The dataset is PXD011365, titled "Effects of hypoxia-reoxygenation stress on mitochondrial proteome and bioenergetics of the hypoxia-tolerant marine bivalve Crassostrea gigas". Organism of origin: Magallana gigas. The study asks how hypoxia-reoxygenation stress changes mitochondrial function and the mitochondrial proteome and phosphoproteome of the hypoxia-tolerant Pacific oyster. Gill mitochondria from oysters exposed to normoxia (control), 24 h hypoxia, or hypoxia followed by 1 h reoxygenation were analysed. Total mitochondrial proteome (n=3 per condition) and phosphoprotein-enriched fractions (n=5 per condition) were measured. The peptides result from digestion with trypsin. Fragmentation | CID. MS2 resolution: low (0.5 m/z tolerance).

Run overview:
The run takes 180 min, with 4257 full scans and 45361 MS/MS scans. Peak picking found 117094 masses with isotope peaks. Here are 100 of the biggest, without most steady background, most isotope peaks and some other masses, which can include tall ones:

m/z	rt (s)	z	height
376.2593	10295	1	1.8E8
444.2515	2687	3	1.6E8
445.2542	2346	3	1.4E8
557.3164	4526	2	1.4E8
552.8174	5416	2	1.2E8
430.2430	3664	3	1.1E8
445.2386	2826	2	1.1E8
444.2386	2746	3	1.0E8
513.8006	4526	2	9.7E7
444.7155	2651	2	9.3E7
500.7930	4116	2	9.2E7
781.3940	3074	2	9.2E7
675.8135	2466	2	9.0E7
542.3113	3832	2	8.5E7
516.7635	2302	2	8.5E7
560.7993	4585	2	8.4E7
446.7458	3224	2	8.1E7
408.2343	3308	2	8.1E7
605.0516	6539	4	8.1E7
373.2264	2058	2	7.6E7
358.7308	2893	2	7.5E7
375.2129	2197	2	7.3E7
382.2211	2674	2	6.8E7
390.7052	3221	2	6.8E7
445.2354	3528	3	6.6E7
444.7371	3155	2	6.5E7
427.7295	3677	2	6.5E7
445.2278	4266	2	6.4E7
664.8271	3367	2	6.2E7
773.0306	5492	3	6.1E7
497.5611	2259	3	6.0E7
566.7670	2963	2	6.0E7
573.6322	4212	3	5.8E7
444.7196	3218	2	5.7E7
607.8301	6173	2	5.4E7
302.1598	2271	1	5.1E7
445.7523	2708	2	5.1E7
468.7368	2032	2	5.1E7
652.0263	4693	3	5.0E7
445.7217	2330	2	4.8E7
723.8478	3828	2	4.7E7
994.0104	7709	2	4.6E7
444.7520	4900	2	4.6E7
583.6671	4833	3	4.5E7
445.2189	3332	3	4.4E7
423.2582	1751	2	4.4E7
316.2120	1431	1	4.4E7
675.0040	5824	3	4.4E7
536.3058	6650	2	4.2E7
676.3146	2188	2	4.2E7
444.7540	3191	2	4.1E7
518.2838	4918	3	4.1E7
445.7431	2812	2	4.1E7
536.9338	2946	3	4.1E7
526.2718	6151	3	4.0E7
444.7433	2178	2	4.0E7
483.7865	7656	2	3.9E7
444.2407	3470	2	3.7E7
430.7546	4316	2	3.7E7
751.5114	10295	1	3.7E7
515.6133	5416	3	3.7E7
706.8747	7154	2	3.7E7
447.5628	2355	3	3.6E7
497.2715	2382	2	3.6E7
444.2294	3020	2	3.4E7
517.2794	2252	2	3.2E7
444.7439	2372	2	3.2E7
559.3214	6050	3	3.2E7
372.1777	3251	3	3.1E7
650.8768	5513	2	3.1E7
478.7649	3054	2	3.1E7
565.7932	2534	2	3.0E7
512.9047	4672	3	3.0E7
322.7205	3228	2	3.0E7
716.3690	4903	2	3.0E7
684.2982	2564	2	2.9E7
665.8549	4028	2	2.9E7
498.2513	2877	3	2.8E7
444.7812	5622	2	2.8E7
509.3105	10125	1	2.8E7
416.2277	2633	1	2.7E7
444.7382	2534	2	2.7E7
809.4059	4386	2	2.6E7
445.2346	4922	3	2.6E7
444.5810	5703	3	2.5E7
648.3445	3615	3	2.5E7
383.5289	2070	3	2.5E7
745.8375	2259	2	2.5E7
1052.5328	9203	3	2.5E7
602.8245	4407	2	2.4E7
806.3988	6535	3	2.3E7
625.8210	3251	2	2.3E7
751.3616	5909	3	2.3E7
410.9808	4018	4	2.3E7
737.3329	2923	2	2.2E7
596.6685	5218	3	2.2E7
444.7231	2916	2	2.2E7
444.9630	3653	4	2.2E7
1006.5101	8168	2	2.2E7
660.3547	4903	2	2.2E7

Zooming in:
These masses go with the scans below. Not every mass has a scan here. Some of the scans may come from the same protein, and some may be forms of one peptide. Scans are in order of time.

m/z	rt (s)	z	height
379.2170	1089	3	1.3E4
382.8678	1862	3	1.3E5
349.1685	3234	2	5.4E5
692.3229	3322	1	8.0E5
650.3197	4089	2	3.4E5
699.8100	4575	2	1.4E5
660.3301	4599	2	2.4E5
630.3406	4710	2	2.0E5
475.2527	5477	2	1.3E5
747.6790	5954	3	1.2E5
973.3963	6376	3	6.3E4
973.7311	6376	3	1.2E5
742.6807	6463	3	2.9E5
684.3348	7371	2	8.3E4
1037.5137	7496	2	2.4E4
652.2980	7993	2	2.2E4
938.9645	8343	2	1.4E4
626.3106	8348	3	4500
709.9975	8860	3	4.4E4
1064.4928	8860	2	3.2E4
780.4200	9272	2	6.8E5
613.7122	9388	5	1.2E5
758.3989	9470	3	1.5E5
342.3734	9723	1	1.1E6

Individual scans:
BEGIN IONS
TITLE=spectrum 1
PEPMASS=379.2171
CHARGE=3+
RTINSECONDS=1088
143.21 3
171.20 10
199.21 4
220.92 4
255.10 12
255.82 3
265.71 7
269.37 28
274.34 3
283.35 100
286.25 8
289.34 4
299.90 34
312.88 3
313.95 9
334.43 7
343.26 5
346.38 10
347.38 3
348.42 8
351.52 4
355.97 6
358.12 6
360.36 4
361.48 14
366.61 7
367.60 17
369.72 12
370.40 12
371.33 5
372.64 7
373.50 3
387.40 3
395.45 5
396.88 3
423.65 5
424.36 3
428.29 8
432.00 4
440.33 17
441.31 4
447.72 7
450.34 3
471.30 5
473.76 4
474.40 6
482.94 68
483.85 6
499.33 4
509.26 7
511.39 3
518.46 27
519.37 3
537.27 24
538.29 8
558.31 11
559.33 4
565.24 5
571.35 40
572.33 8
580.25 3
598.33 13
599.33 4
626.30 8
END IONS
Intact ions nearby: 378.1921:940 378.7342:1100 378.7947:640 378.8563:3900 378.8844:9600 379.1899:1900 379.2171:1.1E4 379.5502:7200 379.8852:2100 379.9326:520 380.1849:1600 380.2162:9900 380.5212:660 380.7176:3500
Top hit: VAVRGDPPAPR at M+1
Estimated confidence: 85%
Protein: Uncharacterized protein (A0A8W8IB46, Magallana gigas)
Annotation: 482.94: y9^2, 299.90: b6^2, 269.37: y5^2, 518.46: y10^2, 537.27: y5, 440.33: y4, 598.33: b6, 255.10: y2-NH3, 171.20: b2, 538.29: y5 iso1, 343.26: y3, 599.33: b6 iso1, 441.31: y4 iso1

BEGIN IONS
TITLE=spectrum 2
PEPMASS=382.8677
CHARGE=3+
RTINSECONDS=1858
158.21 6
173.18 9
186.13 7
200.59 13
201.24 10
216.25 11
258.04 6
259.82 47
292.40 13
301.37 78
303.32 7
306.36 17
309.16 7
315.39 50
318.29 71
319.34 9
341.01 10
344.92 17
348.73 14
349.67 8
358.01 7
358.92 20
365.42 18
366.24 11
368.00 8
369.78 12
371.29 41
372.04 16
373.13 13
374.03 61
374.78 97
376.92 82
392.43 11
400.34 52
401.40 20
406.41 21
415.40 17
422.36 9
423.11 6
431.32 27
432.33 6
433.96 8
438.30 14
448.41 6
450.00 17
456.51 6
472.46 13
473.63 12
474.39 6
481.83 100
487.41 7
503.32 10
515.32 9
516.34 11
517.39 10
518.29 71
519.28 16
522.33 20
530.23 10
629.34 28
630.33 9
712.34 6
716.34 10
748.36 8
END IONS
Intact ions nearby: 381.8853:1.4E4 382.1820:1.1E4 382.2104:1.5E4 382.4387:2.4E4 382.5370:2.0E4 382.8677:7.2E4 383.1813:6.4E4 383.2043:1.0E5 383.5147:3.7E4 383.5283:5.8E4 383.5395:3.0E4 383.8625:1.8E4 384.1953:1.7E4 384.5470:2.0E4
Top hit: SFHSAVSIGNK
Estimated confidence: 99%
Protein: Uncharacterized protein (A0A8W8IB46, Magallana gigas)
Annotation: 376.92: precursor-H2O^3, 318.29: y3, 518.29: y5, 315.39: b6^2, 259.82: y5^2, 629.34: b6, 431.32: y4, 406.41: b8-H2O^2, 358.92: b7^2, 306.36: b6-H2O^2, 344.92: y7^2, 415.40: b8^2, 519.28: y5 iso1, 216.25: y4^2, 716.34: b7, 530.23: b5, 630.33: b6 iso1, 309.16: y6^2, 432.33: y4 iso1

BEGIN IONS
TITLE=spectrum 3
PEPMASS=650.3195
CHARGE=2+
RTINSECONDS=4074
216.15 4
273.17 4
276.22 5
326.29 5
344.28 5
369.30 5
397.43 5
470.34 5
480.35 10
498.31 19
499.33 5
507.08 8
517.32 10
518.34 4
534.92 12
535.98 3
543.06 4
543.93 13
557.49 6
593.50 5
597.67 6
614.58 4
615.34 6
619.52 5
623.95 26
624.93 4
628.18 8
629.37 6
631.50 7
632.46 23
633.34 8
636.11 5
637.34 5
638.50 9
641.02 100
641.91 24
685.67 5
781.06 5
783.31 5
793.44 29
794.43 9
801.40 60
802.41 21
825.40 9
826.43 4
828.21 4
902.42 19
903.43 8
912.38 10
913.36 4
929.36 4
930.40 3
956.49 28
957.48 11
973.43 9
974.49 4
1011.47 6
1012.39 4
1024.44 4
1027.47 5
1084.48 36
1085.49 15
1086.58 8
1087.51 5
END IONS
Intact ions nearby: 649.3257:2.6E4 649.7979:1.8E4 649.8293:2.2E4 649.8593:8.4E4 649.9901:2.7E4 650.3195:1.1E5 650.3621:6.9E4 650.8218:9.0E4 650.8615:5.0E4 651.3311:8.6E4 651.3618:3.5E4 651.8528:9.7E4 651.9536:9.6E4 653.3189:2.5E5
Top hit: SQGAYFEQITR
Estimated confidence: 99%
Protein: NADH dehydrogenase [ubiquinone] 1 alpha subcomplex subunit 13 (A0A8W8IAL6, Magallana gigas)
Annotation: 641.02: precursor-H2O^2, 1084.48: y9, 793.44: y6, 956.49: y7, 1085.49: y9 iso1, 957.48: y7 iso1, 517.32: y4, 794.43: y6 iso1, 507.08: b5, 276.22: y2, 344.28: b4, 1027.47: y8, 326.29: b4-H2O, 783.31: b7, 273.17: b3, 1024.44: b9, 518.34: y4 iso1, 216.15: b2

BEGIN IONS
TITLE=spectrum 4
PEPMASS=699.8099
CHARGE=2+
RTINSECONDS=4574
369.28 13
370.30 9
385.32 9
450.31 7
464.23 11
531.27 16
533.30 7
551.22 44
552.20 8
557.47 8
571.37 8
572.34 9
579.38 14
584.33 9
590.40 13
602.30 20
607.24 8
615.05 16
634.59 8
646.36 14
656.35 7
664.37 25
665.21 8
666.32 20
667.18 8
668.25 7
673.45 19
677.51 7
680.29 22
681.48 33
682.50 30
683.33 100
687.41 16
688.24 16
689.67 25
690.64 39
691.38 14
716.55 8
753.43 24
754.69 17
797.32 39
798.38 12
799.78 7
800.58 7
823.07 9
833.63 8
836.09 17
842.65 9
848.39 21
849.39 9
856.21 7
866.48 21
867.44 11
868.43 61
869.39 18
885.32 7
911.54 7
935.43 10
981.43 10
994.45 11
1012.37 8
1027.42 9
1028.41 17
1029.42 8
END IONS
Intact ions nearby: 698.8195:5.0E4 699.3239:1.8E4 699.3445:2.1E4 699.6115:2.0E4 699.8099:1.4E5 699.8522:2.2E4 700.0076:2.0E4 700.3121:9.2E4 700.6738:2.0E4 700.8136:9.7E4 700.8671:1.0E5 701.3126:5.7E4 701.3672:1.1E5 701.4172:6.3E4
Top hit: AGEC[Carbamidomethyl]IAVFSC[Carbamidomethyl]ER
Estimated confidence: 99%
Protein: CABIT domain-containing protein (A0A8W8IG18, Magallana gigas)
Annotation: 683.33: b7-H2O, 868.43: y7, 551.22: y4, 690.64: precursor-H2O^2, 797.32: y6, 664.37: y11^2, 680.29: y5-H2O, 848.39: b8, 602.30: b6, 869.39: y7 iso1, 531.27: b5, 798.38: y6 iso1, 464.23: y3, 981.43: y8, 935.43: b9, 584.33: b6-H2O, 849.39: b8 iso1, 571.37: y9^2, 552.20: y4 iso1, 533.30: y4-H2O

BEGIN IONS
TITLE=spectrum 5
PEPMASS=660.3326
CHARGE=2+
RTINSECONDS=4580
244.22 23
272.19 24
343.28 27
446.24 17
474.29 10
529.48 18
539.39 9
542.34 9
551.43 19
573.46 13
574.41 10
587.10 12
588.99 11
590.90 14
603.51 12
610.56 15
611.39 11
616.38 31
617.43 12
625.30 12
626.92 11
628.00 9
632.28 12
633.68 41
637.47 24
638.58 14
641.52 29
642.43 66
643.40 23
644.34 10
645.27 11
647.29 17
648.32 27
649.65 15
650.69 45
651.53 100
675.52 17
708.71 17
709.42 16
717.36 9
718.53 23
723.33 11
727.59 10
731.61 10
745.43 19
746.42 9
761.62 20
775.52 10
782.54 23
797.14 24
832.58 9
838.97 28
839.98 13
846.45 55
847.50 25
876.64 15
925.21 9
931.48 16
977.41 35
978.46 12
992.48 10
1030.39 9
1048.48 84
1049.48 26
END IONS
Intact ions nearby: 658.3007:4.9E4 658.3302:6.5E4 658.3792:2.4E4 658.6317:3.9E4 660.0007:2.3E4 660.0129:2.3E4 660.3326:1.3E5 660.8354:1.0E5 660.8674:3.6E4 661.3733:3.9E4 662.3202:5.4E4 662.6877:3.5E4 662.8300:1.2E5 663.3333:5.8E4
Top hit: LSSTWEGIEAAR
Estimated confidence: 90%
Protein: transaldolase (CGI_10002311, K1QVK0, Magallana gigas)
Annotation: 651.53: precursor-H2O^2, 616.38: y6, 745.43: y7, 446.24: y4, 931.48: y8, 617.43: y6 iso1, 542.34: y5-NH3, 746.42: y7 iso1

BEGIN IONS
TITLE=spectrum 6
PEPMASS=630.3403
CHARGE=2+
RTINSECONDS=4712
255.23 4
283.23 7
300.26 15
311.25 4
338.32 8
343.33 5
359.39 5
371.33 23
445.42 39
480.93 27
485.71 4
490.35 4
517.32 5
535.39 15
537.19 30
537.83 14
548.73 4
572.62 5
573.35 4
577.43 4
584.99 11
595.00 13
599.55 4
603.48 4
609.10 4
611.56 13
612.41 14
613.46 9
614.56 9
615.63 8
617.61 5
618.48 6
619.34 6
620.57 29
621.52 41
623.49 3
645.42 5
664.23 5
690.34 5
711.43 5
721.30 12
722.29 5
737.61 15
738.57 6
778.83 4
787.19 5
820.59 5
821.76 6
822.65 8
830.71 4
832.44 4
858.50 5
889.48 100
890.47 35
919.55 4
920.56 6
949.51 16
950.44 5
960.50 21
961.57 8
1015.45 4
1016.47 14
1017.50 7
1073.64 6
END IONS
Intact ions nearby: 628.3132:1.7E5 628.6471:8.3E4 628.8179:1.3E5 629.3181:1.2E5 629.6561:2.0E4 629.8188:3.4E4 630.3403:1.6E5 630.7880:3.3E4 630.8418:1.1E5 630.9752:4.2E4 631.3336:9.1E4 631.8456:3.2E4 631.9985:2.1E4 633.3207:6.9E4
Top hit: SVIAPFGADQVR
Estimated confidence: 99%
Protein: Solute carrier family 15 member 4 (A0A8W8KC78, Magallana gigas)
Annotation: 889.48: y8, 621.52: precursor-H2O^2, 445.42: y8^2, 890.47: y8 iso1, 480.93: y9^2, 371.33: b4, 960.50: y9, 300.26: b3, 961.57: y9 iso1, 1073.64: y10, 645.42: y6, 343.33: a4, 858.50: b9, 517.32: y4

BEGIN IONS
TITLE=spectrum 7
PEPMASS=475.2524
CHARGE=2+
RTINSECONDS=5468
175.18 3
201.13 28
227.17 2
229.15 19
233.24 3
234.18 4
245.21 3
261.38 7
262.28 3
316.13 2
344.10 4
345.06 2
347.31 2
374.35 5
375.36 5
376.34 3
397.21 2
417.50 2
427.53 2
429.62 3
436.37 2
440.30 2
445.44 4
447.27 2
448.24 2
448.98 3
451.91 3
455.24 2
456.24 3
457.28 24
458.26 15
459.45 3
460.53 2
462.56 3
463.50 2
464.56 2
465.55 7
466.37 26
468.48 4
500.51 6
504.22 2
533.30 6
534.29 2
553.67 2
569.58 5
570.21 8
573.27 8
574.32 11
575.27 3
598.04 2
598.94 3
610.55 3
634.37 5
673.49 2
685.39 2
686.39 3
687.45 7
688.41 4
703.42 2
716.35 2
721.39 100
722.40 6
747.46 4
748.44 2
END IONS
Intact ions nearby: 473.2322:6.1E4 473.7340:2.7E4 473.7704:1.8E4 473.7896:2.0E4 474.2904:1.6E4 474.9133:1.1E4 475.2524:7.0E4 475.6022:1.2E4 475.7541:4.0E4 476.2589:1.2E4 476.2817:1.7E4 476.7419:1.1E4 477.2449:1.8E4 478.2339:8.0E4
Top hit: DISTWISK
Estimated confidence: 98%
Protein: Alpha-N-acetylglucosaminidase (CGI_10021969, K1QMS4, Magallana gigas)
Annotation: 721.39: y6, 201.13: a2, 466.37: precursor-H2O^2, 229.15: b2, 533.30: y4, 722.40: y6 iso1, 634.37: y5, 234.18: y2, 716.35: b6, 316.13: b3, 534.29: y4 iso1, 347.31: y3, 703.42: y6-H2O

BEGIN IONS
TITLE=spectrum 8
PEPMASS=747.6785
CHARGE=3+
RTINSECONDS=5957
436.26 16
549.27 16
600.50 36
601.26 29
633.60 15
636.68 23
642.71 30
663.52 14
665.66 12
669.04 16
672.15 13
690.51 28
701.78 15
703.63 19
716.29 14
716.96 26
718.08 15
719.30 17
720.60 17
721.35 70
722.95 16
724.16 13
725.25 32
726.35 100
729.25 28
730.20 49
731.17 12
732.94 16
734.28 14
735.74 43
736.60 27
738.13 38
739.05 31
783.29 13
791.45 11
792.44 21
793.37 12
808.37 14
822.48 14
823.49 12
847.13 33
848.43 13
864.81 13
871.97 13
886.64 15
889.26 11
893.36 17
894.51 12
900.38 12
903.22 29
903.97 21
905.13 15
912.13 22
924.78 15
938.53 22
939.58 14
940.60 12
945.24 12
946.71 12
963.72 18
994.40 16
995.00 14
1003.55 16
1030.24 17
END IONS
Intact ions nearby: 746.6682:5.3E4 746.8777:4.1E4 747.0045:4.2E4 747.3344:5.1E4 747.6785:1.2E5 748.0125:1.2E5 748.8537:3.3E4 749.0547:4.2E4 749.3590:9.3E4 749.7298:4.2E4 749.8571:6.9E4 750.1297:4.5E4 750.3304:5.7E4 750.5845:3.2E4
Top hit: AM[Oxidation]LSGPGQFAENETNEINFR
Estimated confidence: 90%
Protein: Elongin-C (A0A8W8NB18, Magallana gigas)
Annotation: 847.13: b16^2, 725.25: b14^2, 912.13: y16^2, 792.44: y6, 893.36: y7, 669.04: y11^2, 549.27: y4, 436.26: y3, 633.60: y10^2, 894.51: y7 iso1, 793.37: y6 iso1

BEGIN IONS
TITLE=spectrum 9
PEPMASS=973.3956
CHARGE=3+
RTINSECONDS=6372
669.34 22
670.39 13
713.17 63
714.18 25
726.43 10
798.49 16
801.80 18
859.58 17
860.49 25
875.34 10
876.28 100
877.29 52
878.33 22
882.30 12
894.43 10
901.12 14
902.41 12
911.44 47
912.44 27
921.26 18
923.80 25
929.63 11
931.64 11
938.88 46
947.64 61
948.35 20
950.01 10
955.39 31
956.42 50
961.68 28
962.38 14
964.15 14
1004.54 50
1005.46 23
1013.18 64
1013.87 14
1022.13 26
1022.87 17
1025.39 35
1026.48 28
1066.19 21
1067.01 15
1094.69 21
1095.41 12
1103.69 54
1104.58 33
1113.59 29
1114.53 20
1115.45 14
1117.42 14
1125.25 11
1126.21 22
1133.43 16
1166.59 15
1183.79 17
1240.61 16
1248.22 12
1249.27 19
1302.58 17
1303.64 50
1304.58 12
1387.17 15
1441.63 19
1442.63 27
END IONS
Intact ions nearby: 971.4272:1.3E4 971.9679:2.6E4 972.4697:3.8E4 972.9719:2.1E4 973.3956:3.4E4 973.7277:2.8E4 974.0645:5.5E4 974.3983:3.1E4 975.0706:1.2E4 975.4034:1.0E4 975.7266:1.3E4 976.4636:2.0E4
Top hit: HDATMIEINPMSESNDGTVYC[Carbamidomethyl]MDC[Carbamidomethyl]K
Estimated confidence: 90%
Protein: Succinate--CoA ligase [ADP-forming] subunit beta, mitochondrial (CGI_10016417, K1QCQ5, Magallana gigas)
Annotation: 876.28: y6, 713.17: y5, 947.64: y16^2, 1103.69: b20^2, 877.29: y6 iso1, 1004.54: y17^2, 911.44: b8, 1025.39: b9, 1026.48: b9 iso1, 912.44: b8 iso1, 1022.13: b19^2, 714.18: y5 iso1, 669.34: b6, 1249.27: b22^2, 1183.79: b21^2, 1133.43: y9, 798.49: b7

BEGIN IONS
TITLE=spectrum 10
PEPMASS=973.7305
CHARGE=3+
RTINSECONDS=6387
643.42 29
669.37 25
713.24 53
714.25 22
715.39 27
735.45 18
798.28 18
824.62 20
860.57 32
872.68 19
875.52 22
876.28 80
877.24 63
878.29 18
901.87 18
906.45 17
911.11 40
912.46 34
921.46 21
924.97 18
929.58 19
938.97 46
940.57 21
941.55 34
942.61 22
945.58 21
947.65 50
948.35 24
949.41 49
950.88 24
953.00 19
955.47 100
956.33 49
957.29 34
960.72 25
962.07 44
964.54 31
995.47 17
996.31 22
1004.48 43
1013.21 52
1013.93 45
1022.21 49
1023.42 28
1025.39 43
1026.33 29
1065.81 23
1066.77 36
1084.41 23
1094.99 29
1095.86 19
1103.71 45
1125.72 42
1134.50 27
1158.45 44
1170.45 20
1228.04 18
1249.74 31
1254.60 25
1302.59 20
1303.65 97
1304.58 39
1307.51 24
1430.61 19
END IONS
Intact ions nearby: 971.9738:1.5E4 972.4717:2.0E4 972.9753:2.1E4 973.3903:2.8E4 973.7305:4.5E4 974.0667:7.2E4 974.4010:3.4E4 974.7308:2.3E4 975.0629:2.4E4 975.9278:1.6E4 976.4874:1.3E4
Top hit: HDATMIEINPMSESNDGTVYC[Carbamidomethyl]MDC[Carbamidomethyl]K at M+1
Estimated confidence: 75%
Protein: Succinate--CoA ligase [ADP-forming] subunit beta, mitochondrial (CGI_10016417, K1QCQ5, Magallana gigas), if the peptide is right
Annotation: 876.28: y6, 713.24: y5, 947.65: y16^2, 1022.21: b19^2, 1103.71: b20^2, 1004.48: y17^2, 1025.39: b9, 1125.72: y19^2, 1026.33: b9 iso1, 669.37: b6, 714.25: y5 iso1, 798.28: b7, 735.45: b13^2

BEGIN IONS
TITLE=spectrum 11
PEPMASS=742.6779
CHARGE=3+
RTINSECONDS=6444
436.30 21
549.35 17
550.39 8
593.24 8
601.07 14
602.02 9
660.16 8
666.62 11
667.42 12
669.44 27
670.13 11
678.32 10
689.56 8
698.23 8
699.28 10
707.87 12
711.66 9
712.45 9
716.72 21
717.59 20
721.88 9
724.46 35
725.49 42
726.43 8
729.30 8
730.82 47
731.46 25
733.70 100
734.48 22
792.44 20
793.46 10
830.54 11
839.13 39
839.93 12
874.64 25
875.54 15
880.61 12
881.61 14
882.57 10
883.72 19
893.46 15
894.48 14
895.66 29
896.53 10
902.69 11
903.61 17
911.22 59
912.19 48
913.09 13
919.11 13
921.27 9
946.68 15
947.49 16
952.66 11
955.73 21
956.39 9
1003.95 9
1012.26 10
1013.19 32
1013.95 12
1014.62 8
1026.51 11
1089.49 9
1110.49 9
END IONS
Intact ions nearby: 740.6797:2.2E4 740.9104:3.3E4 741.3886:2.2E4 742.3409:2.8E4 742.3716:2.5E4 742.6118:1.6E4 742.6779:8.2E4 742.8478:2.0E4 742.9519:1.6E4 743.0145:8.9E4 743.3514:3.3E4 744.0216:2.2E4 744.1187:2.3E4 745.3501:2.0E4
Against scan 8, this peptide measures about 15.00 Da lighter. Recurring here: that scan's y3, y4, y6, y7 and y11^2. Shifted by that mass, divided by the ion's charge: scan 8's b16^2 to 839.13.
Top hit: AMLSGPGQFAEN[Deamidated]ETNEINFR
Estimated confidence: 80%
Other contenders: AMLSGPGQFAENETN[Deamidated]EINFR, 10%
The fragments leave the site open.
Protein: Elongin-C (A0A8W8NB18, Magallana gigas)
Annotation (top candidate): 839.13: b16^2, 724.46: b8-H2O, 669.44: y11^2, 436.30: y3, 792.44: y6, 549.35: y4, 893.46: y7, 667.42: b13^2, 1026.51: b19^2, 678.32: y5, 793.46: y6 iso1, 1089.49: b11, 550.39: y4 iso1

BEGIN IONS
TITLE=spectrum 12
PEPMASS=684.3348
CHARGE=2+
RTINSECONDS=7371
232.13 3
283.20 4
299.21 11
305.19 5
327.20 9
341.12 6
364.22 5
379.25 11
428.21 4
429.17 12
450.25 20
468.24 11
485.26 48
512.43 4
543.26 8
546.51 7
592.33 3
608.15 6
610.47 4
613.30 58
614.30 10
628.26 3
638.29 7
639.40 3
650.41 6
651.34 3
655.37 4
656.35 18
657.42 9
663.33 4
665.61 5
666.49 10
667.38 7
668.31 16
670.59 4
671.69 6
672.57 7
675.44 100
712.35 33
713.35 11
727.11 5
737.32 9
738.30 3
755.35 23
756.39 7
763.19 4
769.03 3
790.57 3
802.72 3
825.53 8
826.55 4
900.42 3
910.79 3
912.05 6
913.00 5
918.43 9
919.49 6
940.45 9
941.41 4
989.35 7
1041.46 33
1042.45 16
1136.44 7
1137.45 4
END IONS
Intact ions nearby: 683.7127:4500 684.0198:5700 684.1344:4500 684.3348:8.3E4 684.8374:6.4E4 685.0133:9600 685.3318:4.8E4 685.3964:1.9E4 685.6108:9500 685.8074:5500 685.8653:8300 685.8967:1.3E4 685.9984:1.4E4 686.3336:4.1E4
Top hit: YYTDLVYAFGR
Estimated confidence: 99%
Protein: Alpha-N-acetylglucosaminidase (CGI_10021969, K1QMS4, Magallana gigas)
Annotation: 675.44: precursor-H2O^2, 613.30: y5, 1041.46: y9, 712.35: y6, 755.35: b6, 450.25: y4, 656.35: b5, 1042.45: y9 iso1, 299.21: a2, 713.35: y6 iso1, 379.25: y3, 614.30: y5 iso1, 327.20: b2, 737.32: b6-H2O, 940.45: y8, 657.42: b5 iso1, 918.43: b7, 825.53: y7, 543.26: b4, 756.39: b6 iso1, 638.29: b5-H2O, 989.35: b8, 1136.44: b9, 919.49: b7 iso1, 826.55: y7 iso1, 1137.45: b9 iso1, 428.21: b3, 941.41: y8 iso1, 639.40: b5-H2O iso1, 738.30: b6-H2O iso1, 232.13: y2, 628.26: a5, 900.42: b7-H2O

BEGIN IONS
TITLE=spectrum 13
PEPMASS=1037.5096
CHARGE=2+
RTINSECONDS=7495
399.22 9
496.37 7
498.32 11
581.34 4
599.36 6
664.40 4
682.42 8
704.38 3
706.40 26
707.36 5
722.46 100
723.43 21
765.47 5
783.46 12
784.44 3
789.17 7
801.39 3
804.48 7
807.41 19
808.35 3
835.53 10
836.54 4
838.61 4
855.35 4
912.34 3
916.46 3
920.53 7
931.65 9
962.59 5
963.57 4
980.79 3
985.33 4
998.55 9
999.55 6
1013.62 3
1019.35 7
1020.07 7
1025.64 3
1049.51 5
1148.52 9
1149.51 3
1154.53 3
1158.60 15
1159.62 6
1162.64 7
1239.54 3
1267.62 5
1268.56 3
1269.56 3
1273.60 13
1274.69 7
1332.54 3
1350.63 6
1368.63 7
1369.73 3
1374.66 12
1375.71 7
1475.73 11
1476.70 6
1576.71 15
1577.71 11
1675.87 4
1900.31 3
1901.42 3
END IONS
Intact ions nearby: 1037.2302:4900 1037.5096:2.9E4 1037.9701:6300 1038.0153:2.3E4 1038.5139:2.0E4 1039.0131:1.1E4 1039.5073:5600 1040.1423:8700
Top hit: [Acetyl]-AVWVTTTDC[Carbamidomethyl]YIPEHAIR
Estimated confidence: 99%
Protein: DM9-containing protein 3 (DM9CP-3, K1QUG6, Magallana gigas)
Annotation: 722.46: y6, 723.43: y6 iso1, 1158.60: y9, 1576.71: y13, 1273.60: y10, 783.46: b7-H2O, 1374.66: y11, 1475.73: y12, 1577.71: y13 iso1, 498.32: b4, 835.53: y7, 399.22: b3, 998.55: y8, 931.65: y15^2, 682.42: b6-H2O, 1375.71: y11 iso1, 496.37: y4, 1274.69: y10 iso1, 1159.62: y9 iso1, 599.36: b5, 1476.70: y12 iso1, 999.55: y8 iso1, 838.61: y14^2, 1675.87: y14, 836.54: y7 iso1, 581.34: b5-H2O, 801.39: b7, 1239.54: b10, 704.38: y6-H2O, 916.46: b8

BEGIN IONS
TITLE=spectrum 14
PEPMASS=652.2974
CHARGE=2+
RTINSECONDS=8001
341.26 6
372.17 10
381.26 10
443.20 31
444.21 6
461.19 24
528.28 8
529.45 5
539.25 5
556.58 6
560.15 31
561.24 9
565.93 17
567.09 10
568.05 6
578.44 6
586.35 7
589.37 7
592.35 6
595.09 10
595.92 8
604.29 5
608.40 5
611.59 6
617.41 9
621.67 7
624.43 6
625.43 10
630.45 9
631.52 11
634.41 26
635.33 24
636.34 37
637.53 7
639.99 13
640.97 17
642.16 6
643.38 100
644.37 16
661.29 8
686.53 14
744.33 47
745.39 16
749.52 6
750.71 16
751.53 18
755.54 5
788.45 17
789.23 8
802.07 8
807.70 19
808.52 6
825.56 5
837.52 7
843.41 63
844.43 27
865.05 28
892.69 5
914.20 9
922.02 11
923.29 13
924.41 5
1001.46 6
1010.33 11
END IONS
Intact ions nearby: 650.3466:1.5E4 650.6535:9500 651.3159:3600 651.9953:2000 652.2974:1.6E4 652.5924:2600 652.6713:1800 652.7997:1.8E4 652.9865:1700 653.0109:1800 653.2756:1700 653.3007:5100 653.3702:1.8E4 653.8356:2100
Top hit: [Acetyl]-MESAVTDFSFK
Estimated confidence: 99%
Protein: Leukocyte elastase inhibitor (CGI_10001563, K1Q1P4, Magallana gigas)
Annotation: 843.41: y7, 744.33: y6, 443.20: b4-H2O, 560.15: b5, 844.43: y7 iso1, 461.19: b4, 565.93: y10^2, 745.39: y6 iso1, 923.29: b8, 1010.33: b9, 381.26: y3, 372.17: b3-H2O, 561.24: b5 iso1, 914.20: y8, 661.29: b6, 528.28: y4, 1001.46: y9, 444.21: b4-H2O iso1, 924.41: b8 iso1

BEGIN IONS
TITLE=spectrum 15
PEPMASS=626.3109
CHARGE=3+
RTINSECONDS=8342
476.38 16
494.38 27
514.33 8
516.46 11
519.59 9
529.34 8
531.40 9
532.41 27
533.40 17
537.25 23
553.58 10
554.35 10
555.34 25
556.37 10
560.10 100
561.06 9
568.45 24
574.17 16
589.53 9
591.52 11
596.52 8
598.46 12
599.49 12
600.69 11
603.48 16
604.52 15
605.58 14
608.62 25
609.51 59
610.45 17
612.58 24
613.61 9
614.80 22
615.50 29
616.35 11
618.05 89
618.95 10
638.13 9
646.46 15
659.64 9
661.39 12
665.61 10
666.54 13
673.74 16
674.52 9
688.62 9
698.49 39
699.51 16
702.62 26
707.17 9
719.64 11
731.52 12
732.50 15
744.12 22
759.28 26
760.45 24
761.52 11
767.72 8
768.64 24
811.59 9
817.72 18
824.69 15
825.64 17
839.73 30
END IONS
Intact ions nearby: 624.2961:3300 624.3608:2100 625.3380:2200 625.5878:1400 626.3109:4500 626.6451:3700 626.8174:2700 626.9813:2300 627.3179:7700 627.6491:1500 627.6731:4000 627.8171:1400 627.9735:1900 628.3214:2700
Top hit: DNLGFLADADNQAPFLR
Estimated confidence: 90%
Protein: Neurotrypsin (CGI_10015645, K1QUE4, Magallana gigas)
Annotation: 609.51: y11^2, 532.41: y4, 603.48: y5, 731.52: y6 or b7, 529.34: b5-H2O, 767.72: y14^2

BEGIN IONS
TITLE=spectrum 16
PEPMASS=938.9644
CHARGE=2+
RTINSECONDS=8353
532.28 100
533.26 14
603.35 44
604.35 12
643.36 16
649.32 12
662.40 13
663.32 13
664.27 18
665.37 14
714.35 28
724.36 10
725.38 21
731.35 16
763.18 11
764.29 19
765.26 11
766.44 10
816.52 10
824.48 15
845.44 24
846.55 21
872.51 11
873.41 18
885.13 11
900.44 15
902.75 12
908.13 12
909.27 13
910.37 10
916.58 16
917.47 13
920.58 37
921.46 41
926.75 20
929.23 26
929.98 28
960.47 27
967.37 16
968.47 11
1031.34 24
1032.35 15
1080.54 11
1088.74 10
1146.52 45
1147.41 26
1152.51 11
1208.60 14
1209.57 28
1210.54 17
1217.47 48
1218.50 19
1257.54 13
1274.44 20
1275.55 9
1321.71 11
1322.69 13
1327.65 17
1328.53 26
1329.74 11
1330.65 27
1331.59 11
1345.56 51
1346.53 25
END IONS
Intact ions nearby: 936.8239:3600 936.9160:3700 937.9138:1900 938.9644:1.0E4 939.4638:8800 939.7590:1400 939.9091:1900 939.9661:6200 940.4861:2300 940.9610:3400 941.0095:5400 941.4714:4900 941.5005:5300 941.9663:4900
Top hit: DNLGFLADADNQAPFLR
Estimated confidence: 99%
Protein: Neurotrypsin (CGI_10015645, K1QUE4, Magallana gigas)
Annotation: 532.28: y4, 1345.56: b13, 1217.47: y11, 1146.52: y10, 603.35: y5, 929.98: precursor-H2O^2, 714.35: b7-NH3 or y6-NH3, 960.47: y8, 1330.65: y12, 1328.53: b13-NH3, 1147.41: y10 iso1, 1346.53: b13 iso1, 845.44: y7, 1218.50: y11 iso1, 1327.65: b13-H2O, 643.36: b6-NH3, 731.35: b7 or y6, 824.48: y15^2, 533.26: y4 iso1, 1257.54: b12-NH3, 604.35: y5 iso1, 1331.59: y12 iso1

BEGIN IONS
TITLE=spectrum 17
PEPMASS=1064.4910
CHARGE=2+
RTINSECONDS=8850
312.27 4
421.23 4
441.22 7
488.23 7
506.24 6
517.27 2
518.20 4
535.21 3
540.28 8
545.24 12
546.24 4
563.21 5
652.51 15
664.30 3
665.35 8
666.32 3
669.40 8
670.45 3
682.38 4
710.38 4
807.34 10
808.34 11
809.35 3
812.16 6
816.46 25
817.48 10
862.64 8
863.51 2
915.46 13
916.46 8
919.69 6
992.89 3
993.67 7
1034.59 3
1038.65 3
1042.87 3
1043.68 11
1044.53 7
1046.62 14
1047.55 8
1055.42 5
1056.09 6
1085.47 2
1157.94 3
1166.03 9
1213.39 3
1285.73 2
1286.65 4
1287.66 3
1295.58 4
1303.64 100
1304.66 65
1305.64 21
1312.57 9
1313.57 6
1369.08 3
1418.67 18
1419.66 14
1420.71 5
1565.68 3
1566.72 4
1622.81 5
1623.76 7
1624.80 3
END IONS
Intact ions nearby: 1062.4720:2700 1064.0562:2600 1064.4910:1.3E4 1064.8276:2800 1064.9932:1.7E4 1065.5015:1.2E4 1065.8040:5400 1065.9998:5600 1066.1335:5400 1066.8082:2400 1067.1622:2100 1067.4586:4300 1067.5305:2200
Top hit: [Acetyl]-TFNTGFDPYQVFEVEHR
Estimated confidence: 99%
Protein: Phospholipase A2 (A0A8W8IXF0, Magallana gigas)
Annotation: 1303.64: y10, 1304.66: y10 iso1, 816.46: y6, 1418.67: y11, 652.51: y10^2, 1419.66: y11 iso1, 915.46: y7, 545.24: b5-H2O, 808.34: b7-NH3, 1043.68: y8, 807.34: b7-H2O, 817.48: y6 iso1, 1312.57: b11, 540.28: y4, 669.40: y5, 916.46: y7 iso1, 862.64: y14^2, 488.23: b4-H2O, 1044.53: y8 iso1, 441.22: y3, 506.24: b4, 1313.57: b11 iso1, 1622.81: y13, 563.21: b5, 312.27: y2, 1286.65: y10-NH3, 682.38: a6, 710.38: b6, 1295.58: b11-NH3, 1566.72: y12 iso1, 992.89: y16^2, 1565.68: y12, 809.35: b7-NH3 iso1, 1213.39: b10, 670.45: y5 iso1, 1287.66: y10-NH3 iso1, 535.21: a5, 1285.73: y10-H2O, 1085.47: b9

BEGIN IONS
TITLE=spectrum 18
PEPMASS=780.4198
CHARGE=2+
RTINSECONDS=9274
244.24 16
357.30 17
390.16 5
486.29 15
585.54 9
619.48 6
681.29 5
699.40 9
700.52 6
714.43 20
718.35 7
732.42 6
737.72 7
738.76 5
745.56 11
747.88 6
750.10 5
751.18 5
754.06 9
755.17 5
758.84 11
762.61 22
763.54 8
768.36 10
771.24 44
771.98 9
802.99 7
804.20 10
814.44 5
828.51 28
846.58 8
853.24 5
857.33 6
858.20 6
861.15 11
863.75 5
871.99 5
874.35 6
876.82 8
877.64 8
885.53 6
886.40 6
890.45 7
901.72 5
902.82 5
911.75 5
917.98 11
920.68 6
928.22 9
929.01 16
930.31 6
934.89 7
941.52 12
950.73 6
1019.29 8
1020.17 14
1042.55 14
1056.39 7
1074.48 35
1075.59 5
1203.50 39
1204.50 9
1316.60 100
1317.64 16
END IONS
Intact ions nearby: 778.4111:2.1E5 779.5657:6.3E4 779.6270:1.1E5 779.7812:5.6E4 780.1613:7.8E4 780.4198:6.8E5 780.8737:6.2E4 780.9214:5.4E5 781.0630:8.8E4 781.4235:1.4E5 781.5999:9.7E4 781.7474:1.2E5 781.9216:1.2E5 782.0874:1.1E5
Top hit: [Acetyl]-SFLQTLENVELPK
Estimated confidence: 99%
Protein: CABIT domain-containing protein (A0A8W8IG18, Magallana gigas)
Annotation: 1316.60: b11, 771.24: precursor-H2O^2, 1203.50: b10, 1074.48: b9, 828.51: y7, 714.43: b6-H2O, 357.30: y3, 1317.64: b11 iso1, 244.24: y2, 486.29: y4, 1042.55: y9, 941.52: y8, 1204.50: b10 iso1, 699.40: y6, 585.54: y5, 1056.39: b9-H2O, 619.48: b5, 732.42: b6, 681.29: y6-H2O, 1075.59: b9 iso1, 390.16: b3

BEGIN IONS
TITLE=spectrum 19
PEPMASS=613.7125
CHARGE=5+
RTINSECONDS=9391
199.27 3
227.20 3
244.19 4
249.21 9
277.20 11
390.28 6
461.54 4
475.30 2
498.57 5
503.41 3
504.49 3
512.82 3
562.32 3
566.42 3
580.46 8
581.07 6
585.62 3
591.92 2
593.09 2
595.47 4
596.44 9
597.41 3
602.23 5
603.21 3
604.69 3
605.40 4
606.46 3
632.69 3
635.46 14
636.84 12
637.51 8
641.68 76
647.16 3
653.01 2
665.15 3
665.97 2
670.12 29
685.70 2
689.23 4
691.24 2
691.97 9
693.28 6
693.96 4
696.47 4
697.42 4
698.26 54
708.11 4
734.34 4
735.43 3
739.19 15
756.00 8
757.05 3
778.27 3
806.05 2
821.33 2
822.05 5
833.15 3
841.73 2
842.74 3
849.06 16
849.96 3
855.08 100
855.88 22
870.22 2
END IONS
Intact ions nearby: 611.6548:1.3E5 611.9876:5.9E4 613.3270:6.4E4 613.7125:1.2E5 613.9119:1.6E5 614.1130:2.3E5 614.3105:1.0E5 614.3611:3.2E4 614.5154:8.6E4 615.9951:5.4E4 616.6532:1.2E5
Top hit: IYLIPQHIMTGTGEQLFDHIAEC[Carbamidomethyl]IHK
Estimated confidence: 99%
Protein: Phosphotransferase (CGI_10017042, K1QYF7, Magallana gigas)
Annotation: 855.08: y22^3, 849.06: y14^2, 635.46: y10^2, 277.20: b2, 691.97: y11^2, 249.21: a2, 390.28: b3, 503.41: b4

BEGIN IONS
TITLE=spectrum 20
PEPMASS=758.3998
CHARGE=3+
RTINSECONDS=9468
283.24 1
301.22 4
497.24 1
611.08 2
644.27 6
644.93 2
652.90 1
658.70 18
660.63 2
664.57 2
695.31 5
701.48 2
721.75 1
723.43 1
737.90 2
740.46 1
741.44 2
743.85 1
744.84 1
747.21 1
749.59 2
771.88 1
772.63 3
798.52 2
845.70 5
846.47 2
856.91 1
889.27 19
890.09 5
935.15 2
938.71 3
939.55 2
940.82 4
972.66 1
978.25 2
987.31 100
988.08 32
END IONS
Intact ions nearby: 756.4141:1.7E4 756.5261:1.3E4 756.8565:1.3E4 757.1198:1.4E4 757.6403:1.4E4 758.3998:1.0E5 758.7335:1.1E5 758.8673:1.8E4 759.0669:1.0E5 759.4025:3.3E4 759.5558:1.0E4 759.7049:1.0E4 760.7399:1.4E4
Top hit: N[Deamidated]GQPVSFTDIFGHLVGETLLK
Estimated confidence: 85%
Protein: Phospholipase A2 (A0A8W8IXF0, Magallana gigas)
Annotation: 987.31: y18^2, 889.27: y16^2, 658.70: y18^3, 845.70: y15^2, 301.22: b3, 938.71: y17^2, 741.44: y7-H2O, 978.25: y18-H2O^2, 660.63: y6

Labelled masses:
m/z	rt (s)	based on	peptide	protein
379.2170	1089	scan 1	VAVRGDPPAPR at M+1	Uncharacterized protein (A0A8W8IB46)
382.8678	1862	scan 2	SFHSAVSIGNK	Uncharacterized protein (A0A8W8IB46)
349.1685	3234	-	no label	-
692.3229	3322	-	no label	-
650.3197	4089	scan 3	SQGAYFEQITR	NADH dehydrogenase [ubiquinone] 1 alpha subcomplex subunit 13 (A0A8W8IAL6)
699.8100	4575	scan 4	AGEC[Carbamidomethyl]IAVFSC[Carbamidomethyl]ER	CABIT domain-containing protein (A0A8W8IG18)
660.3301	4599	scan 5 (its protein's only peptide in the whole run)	LSSTWEGIEAAR	transaldolase (K1QVK0) (rests on one peptide)
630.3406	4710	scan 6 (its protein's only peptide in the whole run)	SVIAPFGADQVR	Solute carrier family 15 member 4 (A0A8W8KC78) (rests on one peptide)
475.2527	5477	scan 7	DISTWISK	Alpha-N-acetylglucosaminidase (K1QMS4)
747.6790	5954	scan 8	AM[Oxidation]LSGPGQFAENETNEINFR	Elongin-C (A0A8W8NB18)
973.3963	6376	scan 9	HDATMIEINPMSESNDGTVYC[Carbamidomethyl]MDC[Carbamidomethyl]K	Succinate--CoA ligase [ADP-forming] subunit beta, mitochondrial (K1QCQ5)
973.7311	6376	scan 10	HDATMIEINPMSESNDGTVYC[Carbamidomethyl]MDC[Carbamidomethyl]K at M+1 (uncertain)	Succinate--CoA ligase [ADP-forming] subunit beta, mitochondrial (K1QCQ5), if the peptide is right
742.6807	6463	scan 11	AMLSGPGQFAEN[Deamidated]ETNEINFR (site uncertain)	Elongin-C (A0A8W8NB18)
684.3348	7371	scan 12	YYTDLVYAFGR	Alpha-N-acetylglucosaminidase (K1QMS4)
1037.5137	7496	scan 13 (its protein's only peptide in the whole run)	[Acetyl]-AVWVTTTDC[Carbamidomethyl]YIPEHAIR	DM9CP-3 (rests on one peptide)
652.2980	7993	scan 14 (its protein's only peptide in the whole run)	[Acetyl]-MESAVTDFSFK	Leukocyte elastase inhibitor (K1Q1P4) (rests on one peptide)
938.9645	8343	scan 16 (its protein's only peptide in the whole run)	DNLGFLADADNQAPFLR	Neurotrypsin (K1QUE4) (rests on one peptide)
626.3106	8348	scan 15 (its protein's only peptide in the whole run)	DNLGFLADADNQAPFLR	Neurotrypsin (K1QUE4) (rests on one peptide)
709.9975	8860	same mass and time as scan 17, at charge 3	[Acetyl]-TFNTGFDPYQVFEVEHR	Phospholipase A2 (A0A8W8IXF0)
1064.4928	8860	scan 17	[Acetyl]-TFNTGFDPYQVFEVEHR	Phospholipase A2 (A0A8W8IXF0)
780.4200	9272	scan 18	[Acetyl]-SFLQTLENVELPK	CABIT domain-containing protein (A0A8W8IG18)
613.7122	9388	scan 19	IYLIPQHIMTGTGEQLFDHIAEC[Carbamidomethyl]IHK	Phosphotransferase (K1QYF7)
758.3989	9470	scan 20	N[Deamidated]GQPVSFTDIFGHLVGETLLK	Phospholipase A2 (A0A8W8IXF0)
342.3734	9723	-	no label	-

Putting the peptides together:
- Scans 1 and 2: 2 peptides of Uncharacterized protein (A0A8W8IB46, Magallana gigas). These scans cover residues 60-70 and 263-273 of its 363 residues.
- Scans 4 and 18: 2 peptides of CABIT domain-containing protein (A0A8W8IG18, Magallana gigas). These scans cover residues 2-14 and 33-44 of its 540 residues.
- Scans 7 and 12: 2 peptides of Alpha-N-acetylglucosaminidase (CGI_10021969, K1QMS4, Magallana gigas). These scans cover residues 503-510 and 642-652 of its 859 residues.
- Scans 17 and 20: 2 peptides of Phospholipase A2 (A0A8W8IXF0, Magallana gigas). These scans cover residues 2-18 and 293-313 of its 912 residues.